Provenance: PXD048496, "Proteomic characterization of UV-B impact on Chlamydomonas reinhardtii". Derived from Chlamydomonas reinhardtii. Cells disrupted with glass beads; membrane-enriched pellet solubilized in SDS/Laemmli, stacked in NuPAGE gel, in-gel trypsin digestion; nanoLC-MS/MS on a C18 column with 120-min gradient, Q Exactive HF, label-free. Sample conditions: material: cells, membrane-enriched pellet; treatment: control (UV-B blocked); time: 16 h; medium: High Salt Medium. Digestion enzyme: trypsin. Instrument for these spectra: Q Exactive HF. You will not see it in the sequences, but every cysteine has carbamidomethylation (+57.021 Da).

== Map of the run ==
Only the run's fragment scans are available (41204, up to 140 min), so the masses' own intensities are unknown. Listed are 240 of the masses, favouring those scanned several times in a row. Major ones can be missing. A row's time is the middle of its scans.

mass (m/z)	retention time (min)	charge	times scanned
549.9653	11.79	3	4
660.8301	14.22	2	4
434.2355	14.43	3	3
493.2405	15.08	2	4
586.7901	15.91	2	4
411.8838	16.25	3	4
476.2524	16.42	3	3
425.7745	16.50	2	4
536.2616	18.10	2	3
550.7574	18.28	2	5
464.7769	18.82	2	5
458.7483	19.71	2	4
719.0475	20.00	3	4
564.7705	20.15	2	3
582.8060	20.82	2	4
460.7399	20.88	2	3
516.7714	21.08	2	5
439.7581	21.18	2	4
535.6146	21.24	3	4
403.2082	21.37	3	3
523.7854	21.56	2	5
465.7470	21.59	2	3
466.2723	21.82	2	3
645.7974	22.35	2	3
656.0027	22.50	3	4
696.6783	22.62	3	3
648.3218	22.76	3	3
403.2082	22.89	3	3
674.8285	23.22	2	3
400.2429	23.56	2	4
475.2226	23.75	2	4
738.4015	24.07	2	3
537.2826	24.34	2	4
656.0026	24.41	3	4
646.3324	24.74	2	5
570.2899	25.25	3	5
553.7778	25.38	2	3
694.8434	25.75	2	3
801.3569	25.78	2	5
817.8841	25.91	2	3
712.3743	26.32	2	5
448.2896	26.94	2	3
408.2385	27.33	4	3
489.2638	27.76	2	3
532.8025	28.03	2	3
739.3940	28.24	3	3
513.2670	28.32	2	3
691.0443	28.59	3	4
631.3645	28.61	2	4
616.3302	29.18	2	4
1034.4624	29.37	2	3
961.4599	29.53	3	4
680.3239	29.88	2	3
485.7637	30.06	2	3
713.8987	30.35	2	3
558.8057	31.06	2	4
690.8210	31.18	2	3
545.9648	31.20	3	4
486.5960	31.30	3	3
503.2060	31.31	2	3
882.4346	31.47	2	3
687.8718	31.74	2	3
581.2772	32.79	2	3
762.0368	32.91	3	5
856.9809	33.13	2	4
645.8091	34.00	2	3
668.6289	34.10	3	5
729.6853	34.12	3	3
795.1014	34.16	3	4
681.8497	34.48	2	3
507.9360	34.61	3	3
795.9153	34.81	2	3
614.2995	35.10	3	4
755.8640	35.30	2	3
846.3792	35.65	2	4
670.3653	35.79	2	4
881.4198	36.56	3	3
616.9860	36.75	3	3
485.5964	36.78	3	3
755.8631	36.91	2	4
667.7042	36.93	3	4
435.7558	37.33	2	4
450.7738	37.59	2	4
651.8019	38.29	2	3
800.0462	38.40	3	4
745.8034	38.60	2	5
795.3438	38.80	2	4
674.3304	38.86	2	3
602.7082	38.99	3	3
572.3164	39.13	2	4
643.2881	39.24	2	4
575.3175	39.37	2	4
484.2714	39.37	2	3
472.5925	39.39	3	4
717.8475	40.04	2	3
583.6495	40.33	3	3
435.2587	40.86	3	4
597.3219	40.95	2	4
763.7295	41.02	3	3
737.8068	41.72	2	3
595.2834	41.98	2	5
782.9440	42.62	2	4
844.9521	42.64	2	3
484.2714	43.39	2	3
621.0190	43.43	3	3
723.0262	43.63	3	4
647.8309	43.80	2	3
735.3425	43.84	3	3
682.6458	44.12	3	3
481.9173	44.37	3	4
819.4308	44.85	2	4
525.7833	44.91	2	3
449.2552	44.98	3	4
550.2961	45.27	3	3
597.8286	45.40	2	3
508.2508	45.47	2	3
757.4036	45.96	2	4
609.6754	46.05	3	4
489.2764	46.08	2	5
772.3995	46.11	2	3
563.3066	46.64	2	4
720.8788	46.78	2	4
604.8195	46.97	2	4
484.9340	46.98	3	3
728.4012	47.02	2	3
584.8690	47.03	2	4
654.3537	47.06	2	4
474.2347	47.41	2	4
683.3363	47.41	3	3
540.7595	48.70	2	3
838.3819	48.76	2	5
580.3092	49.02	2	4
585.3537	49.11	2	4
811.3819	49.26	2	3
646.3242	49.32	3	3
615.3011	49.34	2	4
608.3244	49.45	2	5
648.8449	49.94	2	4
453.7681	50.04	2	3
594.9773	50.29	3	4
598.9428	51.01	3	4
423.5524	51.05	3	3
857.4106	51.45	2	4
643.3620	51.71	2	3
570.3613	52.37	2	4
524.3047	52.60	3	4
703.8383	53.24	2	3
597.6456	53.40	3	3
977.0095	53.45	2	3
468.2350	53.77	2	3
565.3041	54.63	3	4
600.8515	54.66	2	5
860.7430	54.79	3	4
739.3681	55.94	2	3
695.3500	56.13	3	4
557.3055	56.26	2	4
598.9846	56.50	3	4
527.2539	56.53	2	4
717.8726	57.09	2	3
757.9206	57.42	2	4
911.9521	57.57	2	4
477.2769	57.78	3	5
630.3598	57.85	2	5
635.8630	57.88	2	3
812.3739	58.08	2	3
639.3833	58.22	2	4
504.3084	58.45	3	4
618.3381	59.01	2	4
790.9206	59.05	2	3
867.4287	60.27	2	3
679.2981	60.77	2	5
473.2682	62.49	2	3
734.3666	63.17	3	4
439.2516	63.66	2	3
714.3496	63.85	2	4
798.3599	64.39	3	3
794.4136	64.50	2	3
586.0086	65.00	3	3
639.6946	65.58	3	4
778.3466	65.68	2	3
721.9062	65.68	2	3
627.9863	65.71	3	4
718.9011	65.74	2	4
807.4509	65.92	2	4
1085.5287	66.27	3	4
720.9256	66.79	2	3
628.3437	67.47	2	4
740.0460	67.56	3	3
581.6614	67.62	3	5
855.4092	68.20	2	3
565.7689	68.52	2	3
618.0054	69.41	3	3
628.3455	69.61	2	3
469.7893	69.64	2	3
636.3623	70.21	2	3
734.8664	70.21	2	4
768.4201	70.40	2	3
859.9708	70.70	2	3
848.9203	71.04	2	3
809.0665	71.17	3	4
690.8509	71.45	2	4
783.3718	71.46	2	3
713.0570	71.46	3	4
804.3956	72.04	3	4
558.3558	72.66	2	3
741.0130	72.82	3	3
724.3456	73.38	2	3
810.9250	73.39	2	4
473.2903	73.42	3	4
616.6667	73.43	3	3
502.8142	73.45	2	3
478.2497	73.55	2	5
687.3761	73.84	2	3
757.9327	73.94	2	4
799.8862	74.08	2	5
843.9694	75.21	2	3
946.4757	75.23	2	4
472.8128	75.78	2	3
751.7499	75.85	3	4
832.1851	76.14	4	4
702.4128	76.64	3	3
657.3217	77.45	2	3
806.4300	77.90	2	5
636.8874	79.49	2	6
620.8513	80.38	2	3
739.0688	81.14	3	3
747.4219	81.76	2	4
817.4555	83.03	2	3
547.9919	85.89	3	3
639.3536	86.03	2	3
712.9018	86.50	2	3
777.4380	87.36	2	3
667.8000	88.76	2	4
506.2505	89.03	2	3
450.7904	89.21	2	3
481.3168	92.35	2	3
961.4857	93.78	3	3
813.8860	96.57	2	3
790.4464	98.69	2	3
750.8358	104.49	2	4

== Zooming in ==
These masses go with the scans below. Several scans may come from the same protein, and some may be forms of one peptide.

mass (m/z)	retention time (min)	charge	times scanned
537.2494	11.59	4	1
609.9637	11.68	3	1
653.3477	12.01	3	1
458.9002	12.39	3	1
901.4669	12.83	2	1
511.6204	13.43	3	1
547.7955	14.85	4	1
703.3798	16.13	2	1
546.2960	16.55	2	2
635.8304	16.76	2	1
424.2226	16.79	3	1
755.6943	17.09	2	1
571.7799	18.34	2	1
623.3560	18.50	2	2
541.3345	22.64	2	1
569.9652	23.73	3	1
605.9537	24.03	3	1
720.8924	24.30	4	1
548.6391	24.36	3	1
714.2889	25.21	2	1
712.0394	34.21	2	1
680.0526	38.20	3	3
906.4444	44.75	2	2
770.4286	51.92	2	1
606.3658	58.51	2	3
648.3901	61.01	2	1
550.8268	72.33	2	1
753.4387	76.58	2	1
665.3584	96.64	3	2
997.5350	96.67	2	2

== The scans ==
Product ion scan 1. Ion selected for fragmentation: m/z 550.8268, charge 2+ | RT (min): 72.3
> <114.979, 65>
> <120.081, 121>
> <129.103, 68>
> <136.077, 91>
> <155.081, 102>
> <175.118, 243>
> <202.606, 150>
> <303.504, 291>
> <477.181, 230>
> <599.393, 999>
Ion assignments: 599.39 [y5], 175.12 [y1], 120.08 [immonium F], 155.08 [b2]
Peptide candidates:
  GPFSLPLTLR (confidence 0.75)
  another sequence or form (confidence 0.25)
Source protein: SH2 domain-containing protein (CHLRE_12g489150v5, A0A2K3D274), if the peptide is right

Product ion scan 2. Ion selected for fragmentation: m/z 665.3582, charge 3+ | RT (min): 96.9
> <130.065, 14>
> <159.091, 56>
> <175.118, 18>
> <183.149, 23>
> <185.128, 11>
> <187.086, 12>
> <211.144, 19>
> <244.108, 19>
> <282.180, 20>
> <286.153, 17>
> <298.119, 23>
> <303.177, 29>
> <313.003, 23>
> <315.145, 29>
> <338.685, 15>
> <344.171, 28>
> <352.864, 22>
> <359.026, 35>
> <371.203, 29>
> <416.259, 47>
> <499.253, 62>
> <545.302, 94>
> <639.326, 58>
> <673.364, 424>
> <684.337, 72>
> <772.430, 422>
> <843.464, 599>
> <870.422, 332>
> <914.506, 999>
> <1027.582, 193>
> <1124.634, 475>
Ion assignments: 914.51 [y8], 843.46 [y7], 1124.63 [y10], 673.36 [y5], 772.43 [y6], 870.42 [b8], 1027.58 [y9], 545.30 [y4], 684.34 [b7], 159.09 [immonium W], 416.26 [y3], 371.20 [b3], 315.15 [internal-WQ], 303.18 [y2], 183.15 [internal-PL-CO], 282.18 [internal-PLA], 211.14 [internal-PL], 244.11 [internal-GW], 175.12 [y1], 286.15 [y2-NH3], 185.13 [b2]
Peptide candidates:
  LAWQGAGWPLAAVQELQR (confidence 0.99)
Source protein: Photosystem I reaction center subunit III, chloroplastic (PSAF, P12356)

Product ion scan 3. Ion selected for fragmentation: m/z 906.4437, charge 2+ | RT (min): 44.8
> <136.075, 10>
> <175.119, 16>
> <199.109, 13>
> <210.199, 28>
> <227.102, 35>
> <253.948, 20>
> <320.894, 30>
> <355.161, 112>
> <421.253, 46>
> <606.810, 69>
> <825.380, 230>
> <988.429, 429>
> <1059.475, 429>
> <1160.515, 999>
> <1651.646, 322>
Ion assignments: 1160.52 [y10], 988.43 [y8], 1059.48 [y9], 825.38 [y7], 355.16 [internal-PEQ], 227.10 [internal-PE], 175.12 [y1], 199.11 [internal-PE-CO], 136.08 [immonium Y]
Peptide candidates:
  LAPEQLTAYEAYSAER (confidence 0.90)
Source protein: Uncharacterized protein (CHLRE_04g225400v5, A0A2K3DUJ3)

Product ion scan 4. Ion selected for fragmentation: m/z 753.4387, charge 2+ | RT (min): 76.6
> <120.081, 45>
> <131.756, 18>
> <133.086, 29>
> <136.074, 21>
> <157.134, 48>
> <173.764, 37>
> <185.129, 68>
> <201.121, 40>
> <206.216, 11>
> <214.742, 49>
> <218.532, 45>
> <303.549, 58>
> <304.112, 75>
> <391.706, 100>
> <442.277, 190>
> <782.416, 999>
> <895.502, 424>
Ion assignments: 782.42 [y7], 895.50 [y8], 442.28 [y4], 185.13 [b2], 157.13 [a2]
Peptide candidates:
  ALELLALPQDGLPR (confidence 0.90)
Source protein: 18S rRNA (Guanine-N(7))-methyltransferase (CHLRE_09g398104v5, A0A2K3DES7)

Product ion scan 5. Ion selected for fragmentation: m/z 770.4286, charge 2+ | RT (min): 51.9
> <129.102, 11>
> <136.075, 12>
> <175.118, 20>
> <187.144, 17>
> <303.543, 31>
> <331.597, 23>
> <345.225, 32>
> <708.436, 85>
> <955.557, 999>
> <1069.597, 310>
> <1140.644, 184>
Ion assignments: 955.56 [y9], 1069.60 [y10], 1140.64 [y11], 345.23 [y3], 175.12 [y1]
Peptide candidates:
  IANTANPGTILEGIR (confidence 0.90)
Source protein: Transmembrane 9 superfamily member (CHLRE_12g494350v5, A0A2K3D1S0)

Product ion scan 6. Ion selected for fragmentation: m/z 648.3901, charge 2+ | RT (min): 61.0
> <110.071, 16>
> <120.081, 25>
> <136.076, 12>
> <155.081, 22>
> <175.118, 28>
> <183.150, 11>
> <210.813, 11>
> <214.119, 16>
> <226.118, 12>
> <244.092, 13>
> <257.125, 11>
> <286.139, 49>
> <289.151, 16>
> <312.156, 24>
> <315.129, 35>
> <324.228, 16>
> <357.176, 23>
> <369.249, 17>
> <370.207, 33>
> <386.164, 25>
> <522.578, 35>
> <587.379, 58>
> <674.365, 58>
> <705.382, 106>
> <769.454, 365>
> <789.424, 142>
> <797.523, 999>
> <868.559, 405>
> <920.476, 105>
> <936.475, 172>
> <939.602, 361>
Ion assignments: 797.52 [y7], 868.56 [y8], 939.60 [y9], 587.38 [y5], 286.14 [b3], 315.13 [internal-GDAA], 175.12 [y1], 357.18 [b4], 214.12 [internal-AAA], 324.23 [internal-PLL], 244.09 [internal-GDA]
Peptide candidates:
  LGDAAAPLLLSVR (confidence 0.99)
Source protein: pyruvate, phosphate dikinase (CHLRE_17g734548v5, A0A2K3CR97)

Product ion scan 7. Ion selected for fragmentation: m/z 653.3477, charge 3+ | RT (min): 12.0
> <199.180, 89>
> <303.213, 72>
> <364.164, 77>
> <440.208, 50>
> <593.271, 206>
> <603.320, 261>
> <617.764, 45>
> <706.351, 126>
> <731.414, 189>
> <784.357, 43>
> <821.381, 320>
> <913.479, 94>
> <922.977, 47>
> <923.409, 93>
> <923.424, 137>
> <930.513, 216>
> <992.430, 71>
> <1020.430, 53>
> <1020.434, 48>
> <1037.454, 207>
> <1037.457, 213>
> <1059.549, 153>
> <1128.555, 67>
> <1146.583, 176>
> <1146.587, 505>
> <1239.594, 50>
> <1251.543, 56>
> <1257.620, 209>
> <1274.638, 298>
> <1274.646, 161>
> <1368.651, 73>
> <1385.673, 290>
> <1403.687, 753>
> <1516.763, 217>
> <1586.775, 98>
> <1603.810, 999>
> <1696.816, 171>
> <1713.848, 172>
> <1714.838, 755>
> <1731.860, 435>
Ion assignments: 1603.81 [y14], 1714.84 [y15-NH3], 1403.69 [y12], 1146.59 [y10], 1731.86 [y15], 1385.67 [y12-H2O], 603.32 [y5], 1516.76 [y13], 930.51 [y8], 1257.62 [y11-NH3], 731.41 [y6], 1713.85 [y15-H2O], 1274.65 [y11], 1059.55 [y9], 1586.78 [y14-NH3], 913.48 [y8-NH3], 199.18 [a2], 303.21 [y2], 922.98 [y16++]
Peptide candidates:
  ILQSIEQSEQAKGNEKR (confidence 0.99)
Source protein: 14-3-3-like protein (erb14, Q7X7A7)
Likely co-fragmented peptide: TGVHHYGGNNVDLGTACGK [z=3] - 364.16 [y3], 593.27 [y6], 706.35 [y7], 821.38 [y8], 923.41 [b9], 1037.45 [b10], 1251.54 [b12]

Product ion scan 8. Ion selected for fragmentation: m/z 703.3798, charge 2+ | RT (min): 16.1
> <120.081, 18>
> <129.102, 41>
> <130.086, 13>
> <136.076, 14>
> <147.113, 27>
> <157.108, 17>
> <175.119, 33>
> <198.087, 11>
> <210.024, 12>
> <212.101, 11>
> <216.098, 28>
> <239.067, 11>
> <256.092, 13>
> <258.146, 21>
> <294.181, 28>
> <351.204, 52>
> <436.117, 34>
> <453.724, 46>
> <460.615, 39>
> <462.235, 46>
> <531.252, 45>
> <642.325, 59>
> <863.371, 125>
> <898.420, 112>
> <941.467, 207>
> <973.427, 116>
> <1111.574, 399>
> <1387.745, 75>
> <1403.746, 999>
Ion assignments: 1111.57 [b11], 941.47 [b9], 642.33 [b6], 351.20 [y3], 462.24 [b9-H2O++], 129.10 [y1-H2O], 294.18 [y2], 147.11 [y1], 120.08 [immonium F], 130.09 [y1-NH3]
Peptide candidates:
  RPAESTPTTLGFK via the M+1 peak (confidence 0.90)
Source protein: Uncharacterized protein (CHLRE_02g085950v5, A0A2K3E0W8)

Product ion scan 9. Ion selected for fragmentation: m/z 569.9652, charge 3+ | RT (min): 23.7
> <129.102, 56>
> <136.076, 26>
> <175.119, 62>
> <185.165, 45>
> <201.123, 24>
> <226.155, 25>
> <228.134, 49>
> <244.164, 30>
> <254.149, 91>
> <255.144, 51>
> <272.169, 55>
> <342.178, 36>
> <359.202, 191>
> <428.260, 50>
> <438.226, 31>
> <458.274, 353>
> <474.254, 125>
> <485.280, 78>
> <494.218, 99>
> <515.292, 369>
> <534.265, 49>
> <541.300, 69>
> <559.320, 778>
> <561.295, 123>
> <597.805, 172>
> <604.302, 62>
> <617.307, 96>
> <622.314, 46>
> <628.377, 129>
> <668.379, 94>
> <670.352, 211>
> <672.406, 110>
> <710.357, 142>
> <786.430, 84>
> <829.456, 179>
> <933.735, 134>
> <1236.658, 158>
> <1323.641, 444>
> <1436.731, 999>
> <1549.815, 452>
Ion assignments: 1436.73 [b13], 559.32 [y5], 1549.82 [y13], 1323.64 [y11], 458.27 [y4], 359.20 [y3], 597.81 [y10++], 710.36 [b13-NH3++], 672.41 [y6], 617.31 [b11-NH3++], 254.15 [b3-H2O], 541.30 [y5-H2O], 175.12 [y1], 272.17 [y2], 255.14 [y2-NH3], 228.13 [internal-NI], 342.18 [y3-NH3], 244.16 [a3], 201.12 [internal-TV]
Peptide candidates:
  GTLLEKEENITVSPR, carrying a sodium ion in place of a proton (+21.982 Da) at an undetermined site (confidence 0.90)
Source protein: Photosystem I reaction center subunit III, chloroplastic (PSAF, P12356)

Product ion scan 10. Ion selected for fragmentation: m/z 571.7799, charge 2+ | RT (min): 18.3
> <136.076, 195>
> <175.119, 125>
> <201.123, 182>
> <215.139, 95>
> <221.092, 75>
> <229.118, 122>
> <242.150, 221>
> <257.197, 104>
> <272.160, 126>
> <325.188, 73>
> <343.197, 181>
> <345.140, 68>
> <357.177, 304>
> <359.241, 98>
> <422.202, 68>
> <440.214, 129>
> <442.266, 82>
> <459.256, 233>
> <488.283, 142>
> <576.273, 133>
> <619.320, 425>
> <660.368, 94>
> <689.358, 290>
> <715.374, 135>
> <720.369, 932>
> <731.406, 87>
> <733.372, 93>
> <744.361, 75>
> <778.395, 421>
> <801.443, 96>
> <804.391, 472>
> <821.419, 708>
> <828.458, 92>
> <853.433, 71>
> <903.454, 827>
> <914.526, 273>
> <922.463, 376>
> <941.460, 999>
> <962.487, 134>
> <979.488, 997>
Ion assignments: 979.49 [y9], 720.37 [y6], 821.42 [y7], 804.39 [y7-NH3], 619.32 [y5], 922.46 [y8], 136.08 [immonium Y], 488.28 [y4], 175.12 [y1], 359.24 [y3], 221.09 [b2]
Peptide candidates:
  YGTTTMEALR (confidence 0.99)
Source protein: Uncharacterized protein (CHLRE_11g467535v5, A8JF47)

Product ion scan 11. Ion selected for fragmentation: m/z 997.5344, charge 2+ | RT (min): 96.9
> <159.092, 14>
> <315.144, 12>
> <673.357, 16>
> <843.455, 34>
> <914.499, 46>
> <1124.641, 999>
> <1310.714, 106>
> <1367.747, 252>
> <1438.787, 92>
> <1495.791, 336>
The same neutral mass as scan 2, at another charge and at about the same time. Shared peaks include scan 2's y5, y7, y8 and y10.
Ion assignments: 1124.64 [y10], 1495.79 [y14], 1367.75 [y12], 1310.71 [y11], 1438.79 [y13], 914.50 [y8], 843.46 [y7], 673.36 [y5], 159.09 [immonium W], 315.14 [internal-WQ]
Peptide candidates:
  LAWQGAGWPLAAVQELQR (confidence 0.90)
Source protein: Photosystem I reaction center subunit III, chloroplastic (PSAF, P12356)

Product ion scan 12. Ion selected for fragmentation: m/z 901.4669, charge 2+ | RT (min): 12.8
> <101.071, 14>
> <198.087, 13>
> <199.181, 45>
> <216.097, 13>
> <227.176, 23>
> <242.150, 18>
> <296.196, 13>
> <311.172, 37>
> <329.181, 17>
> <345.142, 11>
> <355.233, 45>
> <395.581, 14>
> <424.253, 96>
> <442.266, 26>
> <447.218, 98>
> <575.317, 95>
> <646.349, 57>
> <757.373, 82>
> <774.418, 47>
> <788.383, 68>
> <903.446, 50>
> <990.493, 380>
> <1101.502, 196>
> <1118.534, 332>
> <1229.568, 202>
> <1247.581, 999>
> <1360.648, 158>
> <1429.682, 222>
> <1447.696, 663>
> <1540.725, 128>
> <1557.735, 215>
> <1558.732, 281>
Relative to scan 7, this peptide measures about 156.10 Da lighter. Moved by the same mass: that scan's y5 to 447.22 (y4 here), y6 to 575.32 (y5 here), y8 to 774.42 (y7 here), y9 to 903.45 (y8 here), y10 to 990.49 (y9 here).
Ion assignments: 1247.58 [y11], 1447.70 [y13], 990.49 [y9], 1118.53 [y10], 1558.73 [y14-NH3], 1429.68 [y13-H2O], 1557.74 [y14-H2O], 1229.57 [y11-H2O], 1101.50 [y10-NH3], 1360.65 [y12], 447.22 [y4], 424.25 [b4-H2O], 575.32 [y5], 757.37 [y7-NH3], 788.38 [y14++], 646.35 [y6], 903.45 [y8], 774.42 [y7], 355.23 [b3], 199.18 [a2], 311.17 [internal-LQS-H2O], 442.27 [b4], 227.18 [b2], 242.15 [internal-LQ], 329.18 [internal-LQS], 101.07 [immonium Q], 216.10 [internal-QS], 198.09 [internal-QS-H2O], 345.14 [internal-EQS]
Peptide candidates:
  ILQSIEQSEQAKGNEK (confidence 0.99)
Source protein: 14-3-3-like protein (erb14, Q7X7A7)

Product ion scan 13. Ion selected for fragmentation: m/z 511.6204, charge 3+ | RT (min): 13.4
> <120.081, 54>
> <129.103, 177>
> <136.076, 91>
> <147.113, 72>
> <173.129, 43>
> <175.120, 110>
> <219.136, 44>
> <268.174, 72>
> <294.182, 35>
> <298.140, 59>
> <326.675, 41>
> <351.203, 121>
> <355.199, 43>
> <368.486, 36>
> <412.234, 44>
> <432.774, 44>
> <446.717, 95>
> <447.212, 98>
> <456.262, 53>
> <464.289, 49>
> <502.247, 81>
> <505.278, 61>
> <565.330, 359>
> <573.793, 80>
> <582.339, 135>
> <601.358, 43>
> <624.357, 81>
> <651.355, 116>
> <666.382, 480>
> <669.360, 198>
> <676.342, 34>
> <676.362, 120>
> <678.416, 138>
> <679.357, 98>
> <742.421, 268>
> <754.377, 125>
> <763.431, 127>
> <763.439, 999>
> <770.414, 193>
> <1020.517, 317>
Ion assignments: 666.38 [y6], 565.33 [y5], 742.42 [a7], 669.36 [b6], 770.41 [b7], 129.10 [y1-H2O], 582.34 [b5], 763.43 [y7], 351.20 [y3], 651.36 [b6-H2O], 268.17 [b2-NH3], 147.11 [y1], 298.14 [internal-PAE], 120.08 [immonium F], 464.29 [y4], 326.68 [b6-NH3++], 294.18 [y2]
Peptide candidates:
  KRPAESTPTTLGFK (confidence 0.99)
Source protein: Uncharacterized protein (CHLRE_02g085950v5, A0A2K3E0W8)

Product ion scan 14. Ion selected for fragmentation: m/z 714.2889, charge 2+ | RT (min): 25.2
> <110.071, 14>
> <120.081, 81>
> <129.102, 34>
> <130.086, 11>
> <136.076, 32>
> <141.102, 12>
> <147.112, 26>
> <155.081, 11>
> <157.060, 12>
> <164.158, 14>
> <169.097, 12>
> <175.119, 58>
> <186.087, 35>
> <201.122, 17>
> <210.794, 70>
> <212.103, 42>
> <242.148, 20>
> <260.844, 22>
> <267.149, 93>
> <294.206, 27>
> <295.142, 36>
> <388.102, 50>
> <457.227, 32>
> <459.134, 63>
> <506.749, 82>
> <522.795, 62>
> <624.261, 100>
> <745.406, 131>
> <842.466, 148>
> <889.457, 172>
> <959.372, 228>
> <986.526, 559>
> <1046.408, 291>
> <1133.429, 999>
Ion assignments: 1133.43 [y10], 1046.41 [y9], 959.37 [y8], 624.26 [y5], 267.15 [a2], 120.08 [immonium F], 175.12 [y1], 295.14 [b2], 136.08 [immonium Y]
Peptide candidates:
  FFSSGYDCSMAR (confidence 0.90)
Source protein: Pherophorin domain-containing protein (CHLRE_02g095150v5, A0A2K3E1Y4)

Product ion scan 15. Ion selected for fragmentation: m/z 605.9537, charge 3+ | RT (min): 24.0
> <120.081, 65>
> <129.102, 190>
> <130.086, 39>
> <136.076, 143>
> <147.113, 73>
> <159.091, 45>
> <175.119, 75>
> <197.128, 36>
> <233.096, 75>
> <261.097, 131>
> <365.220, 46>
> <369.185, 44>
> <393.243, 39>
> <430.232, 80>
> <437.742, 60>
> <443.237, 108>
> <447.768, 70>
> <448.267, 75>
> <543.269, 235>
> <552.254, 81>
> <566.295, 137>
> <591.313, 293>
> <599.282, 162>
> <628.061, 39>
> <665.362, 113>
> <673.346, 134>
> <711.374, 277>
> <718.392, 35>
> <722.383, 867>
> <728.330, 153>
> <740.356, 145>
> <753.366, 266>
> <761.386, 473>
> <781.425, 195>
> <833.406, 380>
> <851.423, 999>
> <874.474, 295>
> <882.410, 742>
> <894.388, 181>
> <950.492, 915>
Ion assignments: none made
Peptide candidates: not identified

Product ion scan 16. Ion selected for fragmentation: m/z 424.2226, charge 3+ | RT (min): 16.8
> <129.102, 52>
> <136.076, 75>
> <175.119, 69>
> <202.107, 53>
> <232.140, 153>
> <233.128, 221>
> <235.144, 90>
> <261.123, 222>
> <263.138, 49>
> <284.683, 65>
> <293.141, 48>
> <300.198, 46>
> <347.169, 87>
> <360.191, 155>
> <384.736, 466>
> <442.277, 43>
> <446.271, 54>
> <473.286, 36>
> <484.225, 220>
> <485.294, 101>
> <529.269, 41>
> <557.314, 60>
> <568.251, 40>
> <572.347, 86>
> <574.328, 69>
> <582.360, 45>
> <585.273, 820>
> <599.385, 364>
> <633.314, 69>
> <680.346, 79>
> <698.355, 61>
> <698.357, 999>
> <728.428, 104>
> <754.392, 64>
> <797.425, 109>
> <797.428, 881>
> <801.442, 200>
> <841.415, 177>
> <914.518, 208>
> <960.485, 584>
Ion assignments: 698.36 [y6], 585.27 [y5], 960.49 [y8], 261.12 [internal-PY], 233.13 [internal-PY-CO], 484.23 [y4], 360.19 [internal-VPY], 232.14 [y2], 797.43 [y7], 235.14 [internal-YV-CO], 347.17 [y3], 680.35 [y6-H2O], 136.08 [immonium Y], 175.12 [y1], 263.14 [internal-YV], 293.14 [y5++], 529.27 [y9++], 568.25 [y5-NH3]
Peptide candidates:
  GGVPYVITHDGR (confidence 0.99)
Source protein: 40S ribosomal protein S4 (CHLRE_06g308250v5, A8IMP6)

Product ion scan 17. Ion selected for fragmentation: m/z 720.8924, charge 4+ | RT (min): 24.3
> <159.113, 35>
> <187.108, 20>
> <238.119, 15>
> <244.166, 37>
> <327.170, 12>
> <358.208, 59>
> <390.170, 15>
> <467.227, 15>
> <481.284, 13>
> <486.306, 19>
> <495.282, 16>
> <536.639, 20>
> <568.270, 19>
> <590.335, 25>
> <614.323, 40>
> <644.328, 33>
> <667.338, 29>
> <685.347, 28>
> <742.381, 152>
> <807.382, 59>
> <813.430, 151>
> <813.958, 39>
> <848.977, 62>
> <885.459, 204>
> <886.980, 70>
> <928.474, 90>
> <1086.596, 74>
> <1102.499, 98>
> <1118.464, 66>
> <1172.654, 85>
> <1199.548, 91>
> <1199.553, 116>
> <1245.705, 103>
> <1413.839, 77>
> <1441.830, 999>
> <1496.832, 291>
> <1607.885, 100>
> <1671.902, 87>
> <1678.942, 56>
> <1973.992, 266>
Ion assignments: 1441.83 [b15], 742.38 [y8], 813.43 [y9], 1245.71 [b13], 1607.89 [b17-H2O], 1413.84 [a15], 848.98 [b18++], 358.21 [y3], 1678.94 [b18-H2O], 614.32 [y6], 159.11 [internal-VS-CO], 187.11 [internal-VS], 481.28 [b15+++]
Peptide candidates:
  RPAGNKPLPVSAGPVPSAAASAAAGAANAPNK (confidence 0.60)
  another sequence or form (confidence 0.40)
Source protein: RRM domain-containing protein (CHLRE_13g566700v5, A0A2K3CZB9), if the peptide is right

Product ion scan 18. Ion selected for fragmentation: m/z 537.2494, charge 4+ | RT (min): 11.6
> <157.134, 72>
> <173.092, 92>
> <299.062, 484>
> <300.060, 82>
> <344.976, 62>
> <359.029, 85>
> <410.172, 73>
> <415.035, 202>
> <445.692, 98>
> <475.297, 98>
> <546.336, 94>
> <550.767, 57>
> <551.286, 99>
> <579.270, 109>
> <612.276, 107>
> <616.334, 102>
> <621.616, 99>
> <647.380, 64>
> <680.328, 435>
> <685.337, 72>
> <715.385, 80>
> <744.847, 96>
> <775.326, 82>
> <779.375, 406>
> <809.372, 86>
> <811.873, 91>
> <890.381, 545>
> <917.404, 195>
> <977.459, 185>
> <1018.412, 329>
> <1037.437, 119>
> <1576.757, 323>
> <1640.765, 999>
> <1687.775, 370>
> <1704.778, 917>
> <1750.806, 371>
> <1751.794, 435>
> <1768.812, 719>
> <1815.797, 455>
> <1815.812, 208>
Ion assignments: 1640.77 [y13-CH4SO], 1704.78 [y13], 1768.81 [y14-CH4SO], 1815.80 [y14-NH3], 680.33 [y5], 977.46 [b8], 616.33 [y5-CH4SO], 551.29 [y4], 744.85 [y11++], 809.37 [y12++], 157.13 [a2]
Peptide candidates:
  IAEQSERYQDM[Oxidation]VEEM[Oxidation]KK (confidence 0.90)
Source protein: 14-3-3-like protein (erb14, Q7X7A7)

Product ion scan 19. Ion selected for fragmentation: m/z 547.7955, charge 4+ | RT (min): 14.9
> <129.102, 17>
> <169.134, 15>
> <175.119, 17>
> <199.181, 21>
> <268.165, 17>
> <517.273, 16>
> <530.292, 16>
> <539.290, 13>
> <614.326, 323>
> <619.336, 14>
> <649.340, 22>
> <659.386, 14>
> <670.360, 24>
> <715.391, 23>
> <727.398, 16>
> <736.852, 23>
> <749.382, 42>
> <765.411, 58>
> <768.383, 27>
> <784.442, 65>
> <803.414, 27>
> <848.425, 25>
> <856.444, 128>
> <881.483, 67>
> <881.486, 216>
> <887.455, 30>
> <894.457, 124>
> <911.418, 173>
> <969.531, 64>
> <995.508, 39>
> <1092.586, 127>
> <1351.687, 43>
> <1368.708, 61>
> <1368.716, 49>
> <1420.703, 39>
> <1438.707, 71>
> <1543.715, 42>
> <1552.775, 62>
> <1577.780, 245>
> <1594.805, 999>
Ion assignments: 881.48 [y16++], 765.41 [b9-NH3], 1420.70 [b14], 175.12 [y1], 530.29 [y10++]
Peptide candidates:
  AAAAAAAQRAEFQYLAGIPAAR (confidence 0.30)
  ATRGAAAAGATAATAAAAAPQPPPR (confidence 0.30)
  another sequence or form (confidence 0.40)
Another sequence also explains some of the peaks.
Source protein: Cyclic nucleotide-binding domain-containing protein (CHLRE_08g367950v5, A0A2K3DH11), if the peptide is right

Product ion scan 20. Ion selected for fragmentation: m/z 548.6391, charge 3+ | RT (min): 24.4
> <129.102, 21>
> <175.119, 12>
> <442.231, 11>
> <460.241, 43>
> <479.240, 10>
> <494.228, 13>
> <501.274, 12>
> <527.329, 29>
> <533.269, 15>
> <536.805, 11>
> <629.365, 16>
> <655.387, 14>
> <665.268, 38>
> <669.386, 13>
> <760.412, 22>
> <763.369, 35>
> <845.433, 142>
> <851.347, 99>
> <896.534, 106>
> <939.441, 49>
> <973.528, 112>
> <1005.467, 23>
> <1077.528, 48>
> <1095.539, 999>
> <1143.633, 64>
Ion assignments: 845.43 [y8], 973.53 [y9], 1143.63 [y11], 460.24 [y4], 129.10 [y1-H2O], 501.27 [b4], 442.23 [y4-H2O], 536.81 [y10++]
Peptide candidates:
  [Gln->pyro-Glu]-QYLIAVKGEAKPTDK (confidence 0.90)
Source protein: Photosystem I reaction center subunit III, chloroplastic (PSAF, P12356)

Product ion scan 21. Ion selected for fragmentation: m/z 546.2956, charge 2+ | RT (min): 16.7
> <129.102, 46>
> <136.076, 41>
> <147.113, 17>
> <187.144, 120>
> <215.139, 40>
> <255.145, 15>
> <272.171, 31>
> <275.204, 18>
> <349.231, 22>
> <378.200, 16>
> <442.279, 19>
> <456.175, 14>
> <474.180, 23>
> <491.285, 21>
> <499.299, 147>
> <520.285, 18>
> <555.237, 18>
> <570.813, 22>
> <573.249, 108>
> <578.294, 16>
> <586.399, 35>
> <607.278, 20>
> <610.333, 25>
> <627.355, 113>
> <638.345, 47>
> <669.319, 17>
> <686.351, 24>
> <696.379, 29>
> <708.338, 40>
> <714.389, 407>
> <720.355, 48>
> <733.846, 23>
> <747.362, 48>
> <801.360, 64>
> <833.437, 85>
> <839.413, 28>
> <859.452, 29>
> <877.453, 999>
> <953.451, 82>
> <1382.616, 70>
Ion assignments: 877.45 [y8], 714.39 [y7], 499.30 [y5], 187.14 [a2], 627.36 [y6], 136.08 [immonium Y], 215.14 [b2], 272.17 [y2], 696.38 [y7-H2O], 610.33 [y6-NH3], 442.28 [y4], 378.20 [b3], 255.15 [y2-NH3]
Peptide candidates:
  TLYSQGGIPR (confidence 0.99)
Source protein: Uncharacterized protein (CHLRE_11g467535v5, A8JF47)

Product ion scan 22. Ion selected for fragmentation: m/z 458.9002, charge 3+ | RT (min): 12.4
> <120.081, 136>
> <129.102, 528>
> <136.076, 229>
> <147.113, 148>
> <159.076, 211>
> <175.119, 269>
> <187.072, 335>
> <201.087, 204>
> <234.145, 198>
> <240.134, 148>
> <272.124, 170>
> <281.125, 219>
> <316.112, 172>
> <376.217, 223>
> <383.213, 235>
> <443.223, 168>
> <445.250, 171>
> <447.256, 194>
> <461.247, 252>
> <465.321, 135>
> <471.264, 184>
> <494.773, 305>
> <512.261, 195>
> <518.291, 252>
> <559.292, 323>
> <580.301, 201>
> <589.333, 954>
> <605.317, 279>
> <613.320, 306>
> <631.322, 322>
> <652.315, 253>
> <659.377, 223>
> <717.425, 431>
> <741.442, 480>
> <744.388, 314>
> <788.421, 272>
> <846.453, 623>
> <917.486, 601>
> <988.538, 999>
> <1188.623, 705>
Ion assignments: 988.54 [y11], 589.33 [y7], 1188.62 [y13], 846.45 [y9], 129.10 [y1-H2O], 717.43 [y8], 187.07 [b2], 559.29 [y12++], 494.77 [y11++], 518.29 [y6], 376.22 [y4], 159.08 [a2], 201.09 [internal-AE], 234.15 [y2], 447.26 [y5], 316.11 [internal-DAE], 272.12 [internal-AEA], 147.11 [y1]
Peptide candidates:
  ADAEAAEKAAAAASK (confidence 0.99)
Source protein: Uncharacterized protein (CHLRE_11g467535v5, A8JF47)

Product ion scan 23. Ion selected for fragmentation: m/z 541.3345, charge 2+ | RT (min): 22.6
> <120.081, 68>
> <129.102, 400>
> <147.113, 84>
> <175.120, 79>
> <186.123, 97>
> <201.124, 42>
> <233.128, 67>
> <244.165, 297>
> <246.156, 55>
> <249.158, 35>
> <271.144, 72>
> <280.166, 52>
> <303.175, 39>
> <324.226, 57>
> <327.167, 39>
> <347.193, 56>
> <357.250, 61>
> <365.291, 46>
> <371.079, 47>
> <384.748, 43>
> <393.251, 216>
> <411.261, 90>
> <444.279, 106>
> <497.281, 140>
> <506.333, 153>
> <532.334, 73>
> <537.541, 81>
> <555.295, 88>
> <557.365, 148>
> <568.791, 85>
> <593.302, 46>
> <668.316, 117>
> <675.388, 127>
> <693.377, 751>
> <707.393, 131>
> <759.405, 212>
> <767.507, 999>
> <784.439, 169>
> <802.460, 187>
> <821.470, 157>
Ion assignments: 767.51 [y7], 129.10 [y1-H2O], 244.17 [y2], 821.47 [b8-NH3], 557.37 [y5], 444.28 [y4], 411.26 [internal-PLIS], 147.11 [y1], 532.33 [precursor-H2O++], 357.25 [y3], 324.23 [internal-PLI]
Peptide candidates:
  EGKPLISLPK (confidence 0.99)
Source protein: 40S ribosomal protein S4 (CHLRE_06g308250v5, A8IMP6)

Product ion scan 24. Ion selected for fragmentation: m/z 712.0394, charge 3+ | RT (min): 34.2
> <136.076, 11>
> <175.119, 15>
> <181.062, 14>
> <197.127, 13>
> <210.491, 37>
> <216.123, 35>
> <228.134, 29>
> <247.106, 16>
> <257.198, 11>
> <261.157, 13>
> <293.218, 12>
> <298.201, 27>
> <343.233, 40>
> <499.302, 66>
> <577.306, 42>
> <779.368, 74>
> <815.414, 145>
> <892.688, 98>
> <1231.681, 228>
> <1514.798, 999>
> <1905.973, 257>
Ion assignments: none made
Peptide candidates: no peptide assigned

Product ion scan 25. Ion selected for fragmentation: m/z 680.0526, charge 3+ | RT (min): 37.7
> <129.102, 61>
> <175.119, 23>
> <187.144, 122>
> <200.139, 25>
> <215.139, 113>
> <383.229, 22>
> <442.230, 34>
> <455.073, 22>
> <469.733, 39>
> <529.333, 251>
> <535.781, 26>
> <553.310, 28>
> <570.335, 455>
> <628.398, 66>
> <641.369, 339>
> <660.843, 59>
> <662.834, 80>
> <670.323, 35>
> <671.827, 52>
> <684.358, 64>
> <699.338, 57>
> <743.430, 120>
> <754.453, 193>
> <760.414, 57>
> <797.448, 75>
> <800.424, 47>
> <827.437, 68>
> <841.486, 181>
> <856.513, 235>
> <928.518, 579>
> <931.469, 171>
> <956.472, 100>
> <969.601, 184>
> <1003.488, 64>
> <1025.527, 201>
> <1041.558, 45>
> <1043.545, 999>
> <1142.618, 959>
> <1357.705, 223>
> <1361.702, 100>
Ion assignments: 529.33 [y5], 856.51 [y8], 969.60 [y9], 743.43 [y7], 956.47 [b9], 827.44 [b8], 628.40 [y6], 129.10 [y1-H2O], 699.34 [b7], 469.73 [b9-H2O++]
Peptide candidates:
  GEAKPTDKEIIIDVPLATK (confidence 0.90)
Source protein: Photosystem I reaction center subunit III, chloroplastic (PSAF, P12356)
Likely co-fragmented peptide: TLVDSSLAPLGQR [z=2] - 175.12 [y1], 215.14 [b2], 570.34 [y5], 841.49 [y8], 928.52 [y9], 1043.55 [y10], 1142.62 [y11]

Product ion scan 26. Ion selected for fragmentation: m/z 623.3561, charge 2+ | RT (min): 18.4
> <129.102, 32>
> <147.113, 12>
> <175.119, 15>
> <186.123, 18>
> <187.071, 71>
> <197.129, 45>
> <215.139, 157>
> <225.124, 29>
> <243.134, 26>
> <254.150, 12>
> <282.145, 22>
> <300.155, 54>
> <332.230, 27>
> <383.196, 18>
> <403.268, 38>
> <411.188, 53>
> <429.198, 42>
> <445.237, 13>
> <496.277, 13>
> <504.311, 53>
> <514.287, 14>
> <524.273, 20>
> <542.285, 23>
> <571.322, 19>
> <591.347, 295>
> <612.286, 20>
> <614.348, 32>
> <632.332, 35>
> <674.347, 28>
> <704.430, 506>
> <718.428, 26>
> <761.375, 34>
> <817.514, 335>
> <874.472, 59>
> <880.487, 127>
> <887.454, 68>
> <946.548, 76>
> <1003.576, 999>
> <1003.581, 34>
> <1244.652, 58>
Ion assignments: 1003.58 [y10], 704.43 [y7], 817.51 [y8], 591.35 [y6], 215.14 [a2], 946.55 [y9], 187.07 [internal-GE], 300.16 [b3], 504.31 [y5], 411.19 [b4-H2O], 429.20 [b4], 403.27 [y4], 614.35 [precursor-H2O++], 129.10 [y1-H2O], 225.12 [b2-H2O], 332.23 [y3], 243.13 [b2], 542.29 [b5], 282.15 [b3-H2O], 524.27 [b5-H2O], 186.12 [internal-GK], 514.29 [a5], 147.11 [y1]
Peptide candidates:
  EIGEILSTAGKK (confidence 0.99)
Source protein: Uncharacterized protein (CHLRE_11g467535v5, A8JF47)

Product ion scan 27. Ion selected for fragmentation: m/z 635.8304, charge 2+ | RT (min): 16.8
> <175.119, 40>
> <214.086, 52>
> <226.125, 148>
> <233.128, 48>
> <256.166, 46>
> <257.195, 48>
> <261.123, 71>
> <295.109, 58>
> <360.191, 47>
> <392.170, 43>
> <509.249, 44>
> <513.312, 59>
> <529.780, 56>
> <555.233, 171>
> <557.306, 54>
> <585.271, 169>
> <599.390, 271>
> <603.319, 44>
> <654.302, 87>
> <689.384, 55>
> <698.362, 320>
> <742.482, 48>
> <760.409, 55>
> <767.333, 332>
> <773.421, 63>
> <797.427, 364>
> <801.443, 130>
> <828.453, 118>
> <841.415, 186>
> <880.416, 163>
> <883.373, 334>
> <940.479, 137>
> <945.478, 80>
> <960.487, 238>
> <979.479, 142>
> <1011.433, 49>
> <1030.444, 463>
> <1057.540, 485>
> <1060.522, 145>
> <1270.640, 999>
Same neutral mass as scan 16, in a different charge state and at about the same time. Recurring here: that scan's y1, y5, y6, y7 and y8.
Ion assignments: 1057.54 [y9], 797.43 [y7], 698.36 [y6], 960.49 [y8], 585.27 [y5], 360.19 [internal-VPY], 175.12 [y1]
Peptide candidates:
  GGVPYVITHDGR (confidence 0.99)
Source protein: 40S ribosomal protein S4 (CHLRE_06g308250v5, A8IMP6)

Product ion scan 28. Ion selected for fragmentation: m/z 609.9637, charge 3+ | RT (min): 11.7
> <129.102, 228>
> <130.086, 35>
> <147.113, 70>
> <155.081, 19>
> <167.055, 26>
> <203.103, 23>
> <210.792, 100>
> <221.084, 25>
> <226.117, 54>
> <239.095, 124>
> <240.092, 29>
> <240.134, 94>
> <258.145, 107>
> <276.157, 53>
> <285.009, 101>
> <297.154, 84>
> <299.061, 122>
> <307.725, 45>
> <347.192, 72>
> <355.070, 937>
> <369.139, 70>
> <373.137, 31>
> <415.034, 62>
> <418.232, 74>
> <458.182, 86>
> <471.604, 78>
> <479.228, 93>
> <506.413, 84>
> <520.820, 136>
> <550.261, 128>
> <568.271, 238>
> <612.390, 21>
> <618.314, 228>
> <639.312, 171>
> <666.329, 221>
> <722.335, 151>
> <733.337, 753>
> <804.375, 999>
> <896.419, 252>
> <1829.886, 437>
Ion assignments: 804.38 [y8], 733.34 [y7], 896.42 [b9], 568.27 [b6], 129.10 [y1-H2O], 618.31 [y6], 666.33 [y13++], 639.31 [b7], 550.26 [b6-H2O], 258.15 [y2-H2O], 479.23 [b5-H2O], 418.23 [y4], 347.19 [y3], 147.11 [y1], 369.14 [b4], 226.12 [a3], 276.16 [y2], 130.09 [y1-NH3], 155.08 [a2]
Peptide candidates:
  [Gln->pyro-Glu]-QAADKAAQEKADAEAAEK (confidence 0.99)
Source protein: Uncharacterized protein (CHLRE_11g467535v5, A8JF47)

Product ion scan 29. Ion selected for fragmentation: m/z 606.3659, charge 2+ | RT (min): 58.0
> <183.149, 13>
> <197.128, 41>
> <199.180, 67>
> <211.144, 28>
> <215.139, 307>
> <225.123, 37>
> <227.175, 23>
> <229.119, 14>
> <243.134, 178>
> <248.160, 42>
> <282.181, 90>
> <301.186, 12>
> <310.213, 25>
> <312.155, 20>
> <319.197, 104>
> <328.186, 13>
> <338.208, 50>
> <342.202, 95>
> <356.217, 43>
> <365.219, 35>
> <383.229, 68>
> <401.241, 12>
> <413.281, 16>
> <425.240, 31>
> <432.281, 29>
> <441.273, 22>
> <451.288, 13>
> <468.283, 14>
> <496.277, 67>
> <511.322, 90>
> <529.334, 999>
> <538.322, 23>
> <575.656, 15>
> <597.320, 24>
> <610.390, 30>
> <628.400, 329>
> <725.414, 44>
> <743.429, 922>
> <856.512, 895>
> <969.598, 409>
Compared with scan 25, the neutral mass is about 826.42 Da lighter. Shared peaks include scan 25's y5, y6, y7, y8 and y9.
Ion assignments: 529.33 [y5], 743.43 [y7], 856.51 [y8], 969.60 [y9], 628.40 [y6], 215.14 [a2], 243.13 [b2], 319.20 [y3], 342.20 [internal-IID], 282.18 [internal-PLA], 511.32 [y5-H2O], 383.23 [internal-PLAT], 199.18 [internal-II-CO], 338.21 [b3-H2O], 725.41 [y7-H2O], 356.22 [b3], 248.16 [y2], 197.13 [internal-VP], 225.12 [b2-H2O], 425.24 [internal-IDVP], 610.39 [y6-H2O], 432.28 [y4], 211.14 [internal-PL], 310.21 [internal-VPL], 227.18 [internal-II], 441.27 [internal-IIDV], 312.16 [internal-DVP], 229.12 [internal-ID], 451.29 [b4-H2O], 183.15 [internal-PL-CO], 328.19 [internal-IDV], 301.19 [y3-H2O]
Peptide candidates:
  EIIIDVPLATK (confidence 0.99)
Source protein: Photosystem I reaction center subunit III, chloroplastic (PSAF, P12356)

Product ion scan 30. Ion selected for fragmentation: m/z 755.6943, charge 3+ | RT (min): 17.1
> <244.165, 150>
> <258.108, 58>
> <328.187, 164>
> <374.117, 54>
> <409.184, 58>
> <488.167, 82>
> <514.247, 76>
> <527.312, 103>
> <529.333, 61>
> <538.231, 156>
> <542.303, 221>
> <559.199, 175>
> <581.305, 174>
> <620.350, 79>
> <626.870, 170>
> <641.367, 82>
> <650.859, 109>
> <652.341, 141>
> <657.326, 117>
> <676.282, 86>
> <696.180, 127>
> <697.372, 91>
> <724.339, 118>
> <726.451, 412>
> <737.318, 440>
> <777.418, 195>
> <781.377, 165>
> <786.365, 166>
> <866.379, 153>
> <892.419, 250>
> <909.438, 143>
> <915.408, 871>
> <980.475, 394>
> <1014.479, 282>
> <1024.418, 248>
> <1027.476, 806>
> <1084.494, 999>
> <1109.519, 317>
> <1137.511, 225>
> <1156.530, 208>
Ion assignments: 915.41 [b8], 980.48 [y9], 1109.52 [y10], 1014.48 [b9], 892.42 [y8-NH3], 1156.53 [b11], 559.20 [b5], 581.31 [y5], 786.37 [b7], 781.38 [y7], 328.19 [internal-VEV], 244.17 [y2], 909.44 [y8], 652.34 [y6], 488.17 [b4], 409.18 [internal-EAHA], 374.12 [b3]
Peptide candidates:
  [Acetyl]-SDENAKVEVAAEAQEAHAEPK (confidence 0.99)
Source protein: Uncharacterized protein (CHLRE_02g085950v5, A0A2K3E0W8)

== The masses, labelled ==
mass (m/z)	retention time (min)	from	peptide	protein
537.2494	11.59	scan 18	IAEQSERYQDM[Oxidation]VEEM[Oxidation]KK	erb14
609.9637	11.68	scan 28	[Gln->pyro-Glu]-QAADKAAQEKADAEAAEK	Uncharacterized protein (A8JF47)
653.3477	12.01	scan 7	ILQSIEQSEQAKGNEKR	erb14
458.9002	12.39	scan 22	ADAEAAEKAAAAASK	Uncharacterized protein (A8JF47)
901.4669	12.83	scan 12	ILQSIEQSEQAKGNEK	erb14
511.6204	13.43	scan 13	KRPAESTPTTLGFK	Uncharacterized protein (A0A2K3E0W8)
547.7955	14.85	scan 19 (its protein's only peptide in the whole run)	AAAAAAAQRAEFQYLAGIPAAR (only a guess)	Cyclic nucleotide-binding domain-containing protein (A0A2K3DH11), if the peptide is right (rests on one peptide)
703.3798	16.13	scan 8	RPAESTPTTLGFK via the M+1 peak	Uncharacterized protein (A0A2K3E0W8)
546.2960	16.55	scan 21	TLYSQGGIPR	Uncharacterized protein (A8JF47)
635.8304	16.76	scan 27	GGVPYVITHDGR	40S ribosomal protein S4 (A8IMP6)
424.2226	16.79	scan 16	GGVPYVITHDGR	40S ribosomal protein S4 (A8IMP6)
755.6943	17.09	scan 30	[Acetyl]-SDENAKVEVAAEAQEAHAEPK	Uncharacterized protein (A0A2K3E0W8)
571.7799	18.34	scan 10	YGTTTMEALR	Uncharacterized protein (A8JF47)
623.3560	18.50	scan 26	EIGEILSTAGKK	Uncharacterized protein (A8JF47)
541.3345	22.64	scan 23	EGKPLISLPK	40S ribosomal protein S4 (A8IMP6)
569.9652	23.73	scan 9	GTLLEKEENITVSPR plus a sodium ion in place of a proton (+21.982 Da), site not determined	PSAF
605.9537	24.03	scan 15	unknown	-
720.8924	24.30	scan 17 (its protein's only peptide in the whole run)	RPAGNKPLPVSAGPVPSAAASAAAGAANAPNK (uncertain)	RRM domain-containing protein (A0A2K3CZB9), if the peptide is right (rests on one peptide)
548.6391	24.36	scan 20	[Gln->pyro-Glu]-QYLIAVKGEAKPTDK	PSAF
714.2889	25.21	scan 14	FFSSGYDCSMAR	Pherophorin domain-containing protein (A0A2K3E1Y4)
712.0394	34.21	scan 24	unknown	-
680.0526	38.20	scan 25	GEAKPTDKEIIIDVPLATK	PSAF
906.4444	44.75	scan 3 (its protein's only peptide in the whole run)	LAPEQLTAYEAYSAER	Uncharacterized protein (A0A2K3DUJ3) (rests on one peptide)
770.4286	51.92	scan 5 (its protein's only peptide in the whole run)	IANTANPGTILEGIR	Transmembrane 9 superfamily member (A0A2K3D1S0) (rests on one peptide)
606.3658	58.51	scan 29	EIIIDVPLATK	PSAF
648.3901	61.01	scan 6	LGDAAAPLLLSVR	pyruvate, phosphate dikinase (A0A2K3CR97)
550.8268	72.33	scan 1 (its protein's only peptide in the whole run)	GPFSLPLTLR (uncertain)	SH2 domain-containing protein (A0A2K3D274), if the peptide is right (rests on one peptide)
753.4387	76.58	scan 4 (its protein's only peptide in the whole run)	ALELLALPQDGLPR	18S rRNA (Guanine-N(7))-methyltransferase (A0A2K3DES7) (rests on one peptide)
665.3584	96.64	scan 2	LAWQGAGWPLAAVQELQR	PSAF
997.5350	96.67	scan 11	LAWQGAGWPLAAVQELQR	PSAF

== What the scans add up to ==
- Scans 2, 9, 11, 20, 25 and 29: 5 peptides of Photosystem I reaction center subunit III, chloroplastic (PSAF, P12356). These scans cover residues 169-227 of its 227 residues.
- Scans 7, 12 and 18: 3 peptides of 14-3-3-like protein (erb14, Q7X7A7). These scans cover residues 16-32 and 67-83 of its 247 residues.
- Scans 8, 13 and 30: 3 peptides of Uncharacterized protein (CHLRE_02g085950v5, A0A2K3E0W8). These scans cover residues 2-22 and 68-81 of its 236 residues.
- Scans 10, 21, 22, 26 and 28: 5 peptides of Uncharacterized protein (CHLRE_11g467535v5, A8JF47). These scans cover residues 113-124, 156-175 and 389-413 of its 416 residues.
- Scans 16, 23 and 27: 2 peptides of 40S ribosomal protein S4 (CHLRE_06g308250v5, A8IMP6). These scans cover residues 134-145 and 231-240 of its 261 residues.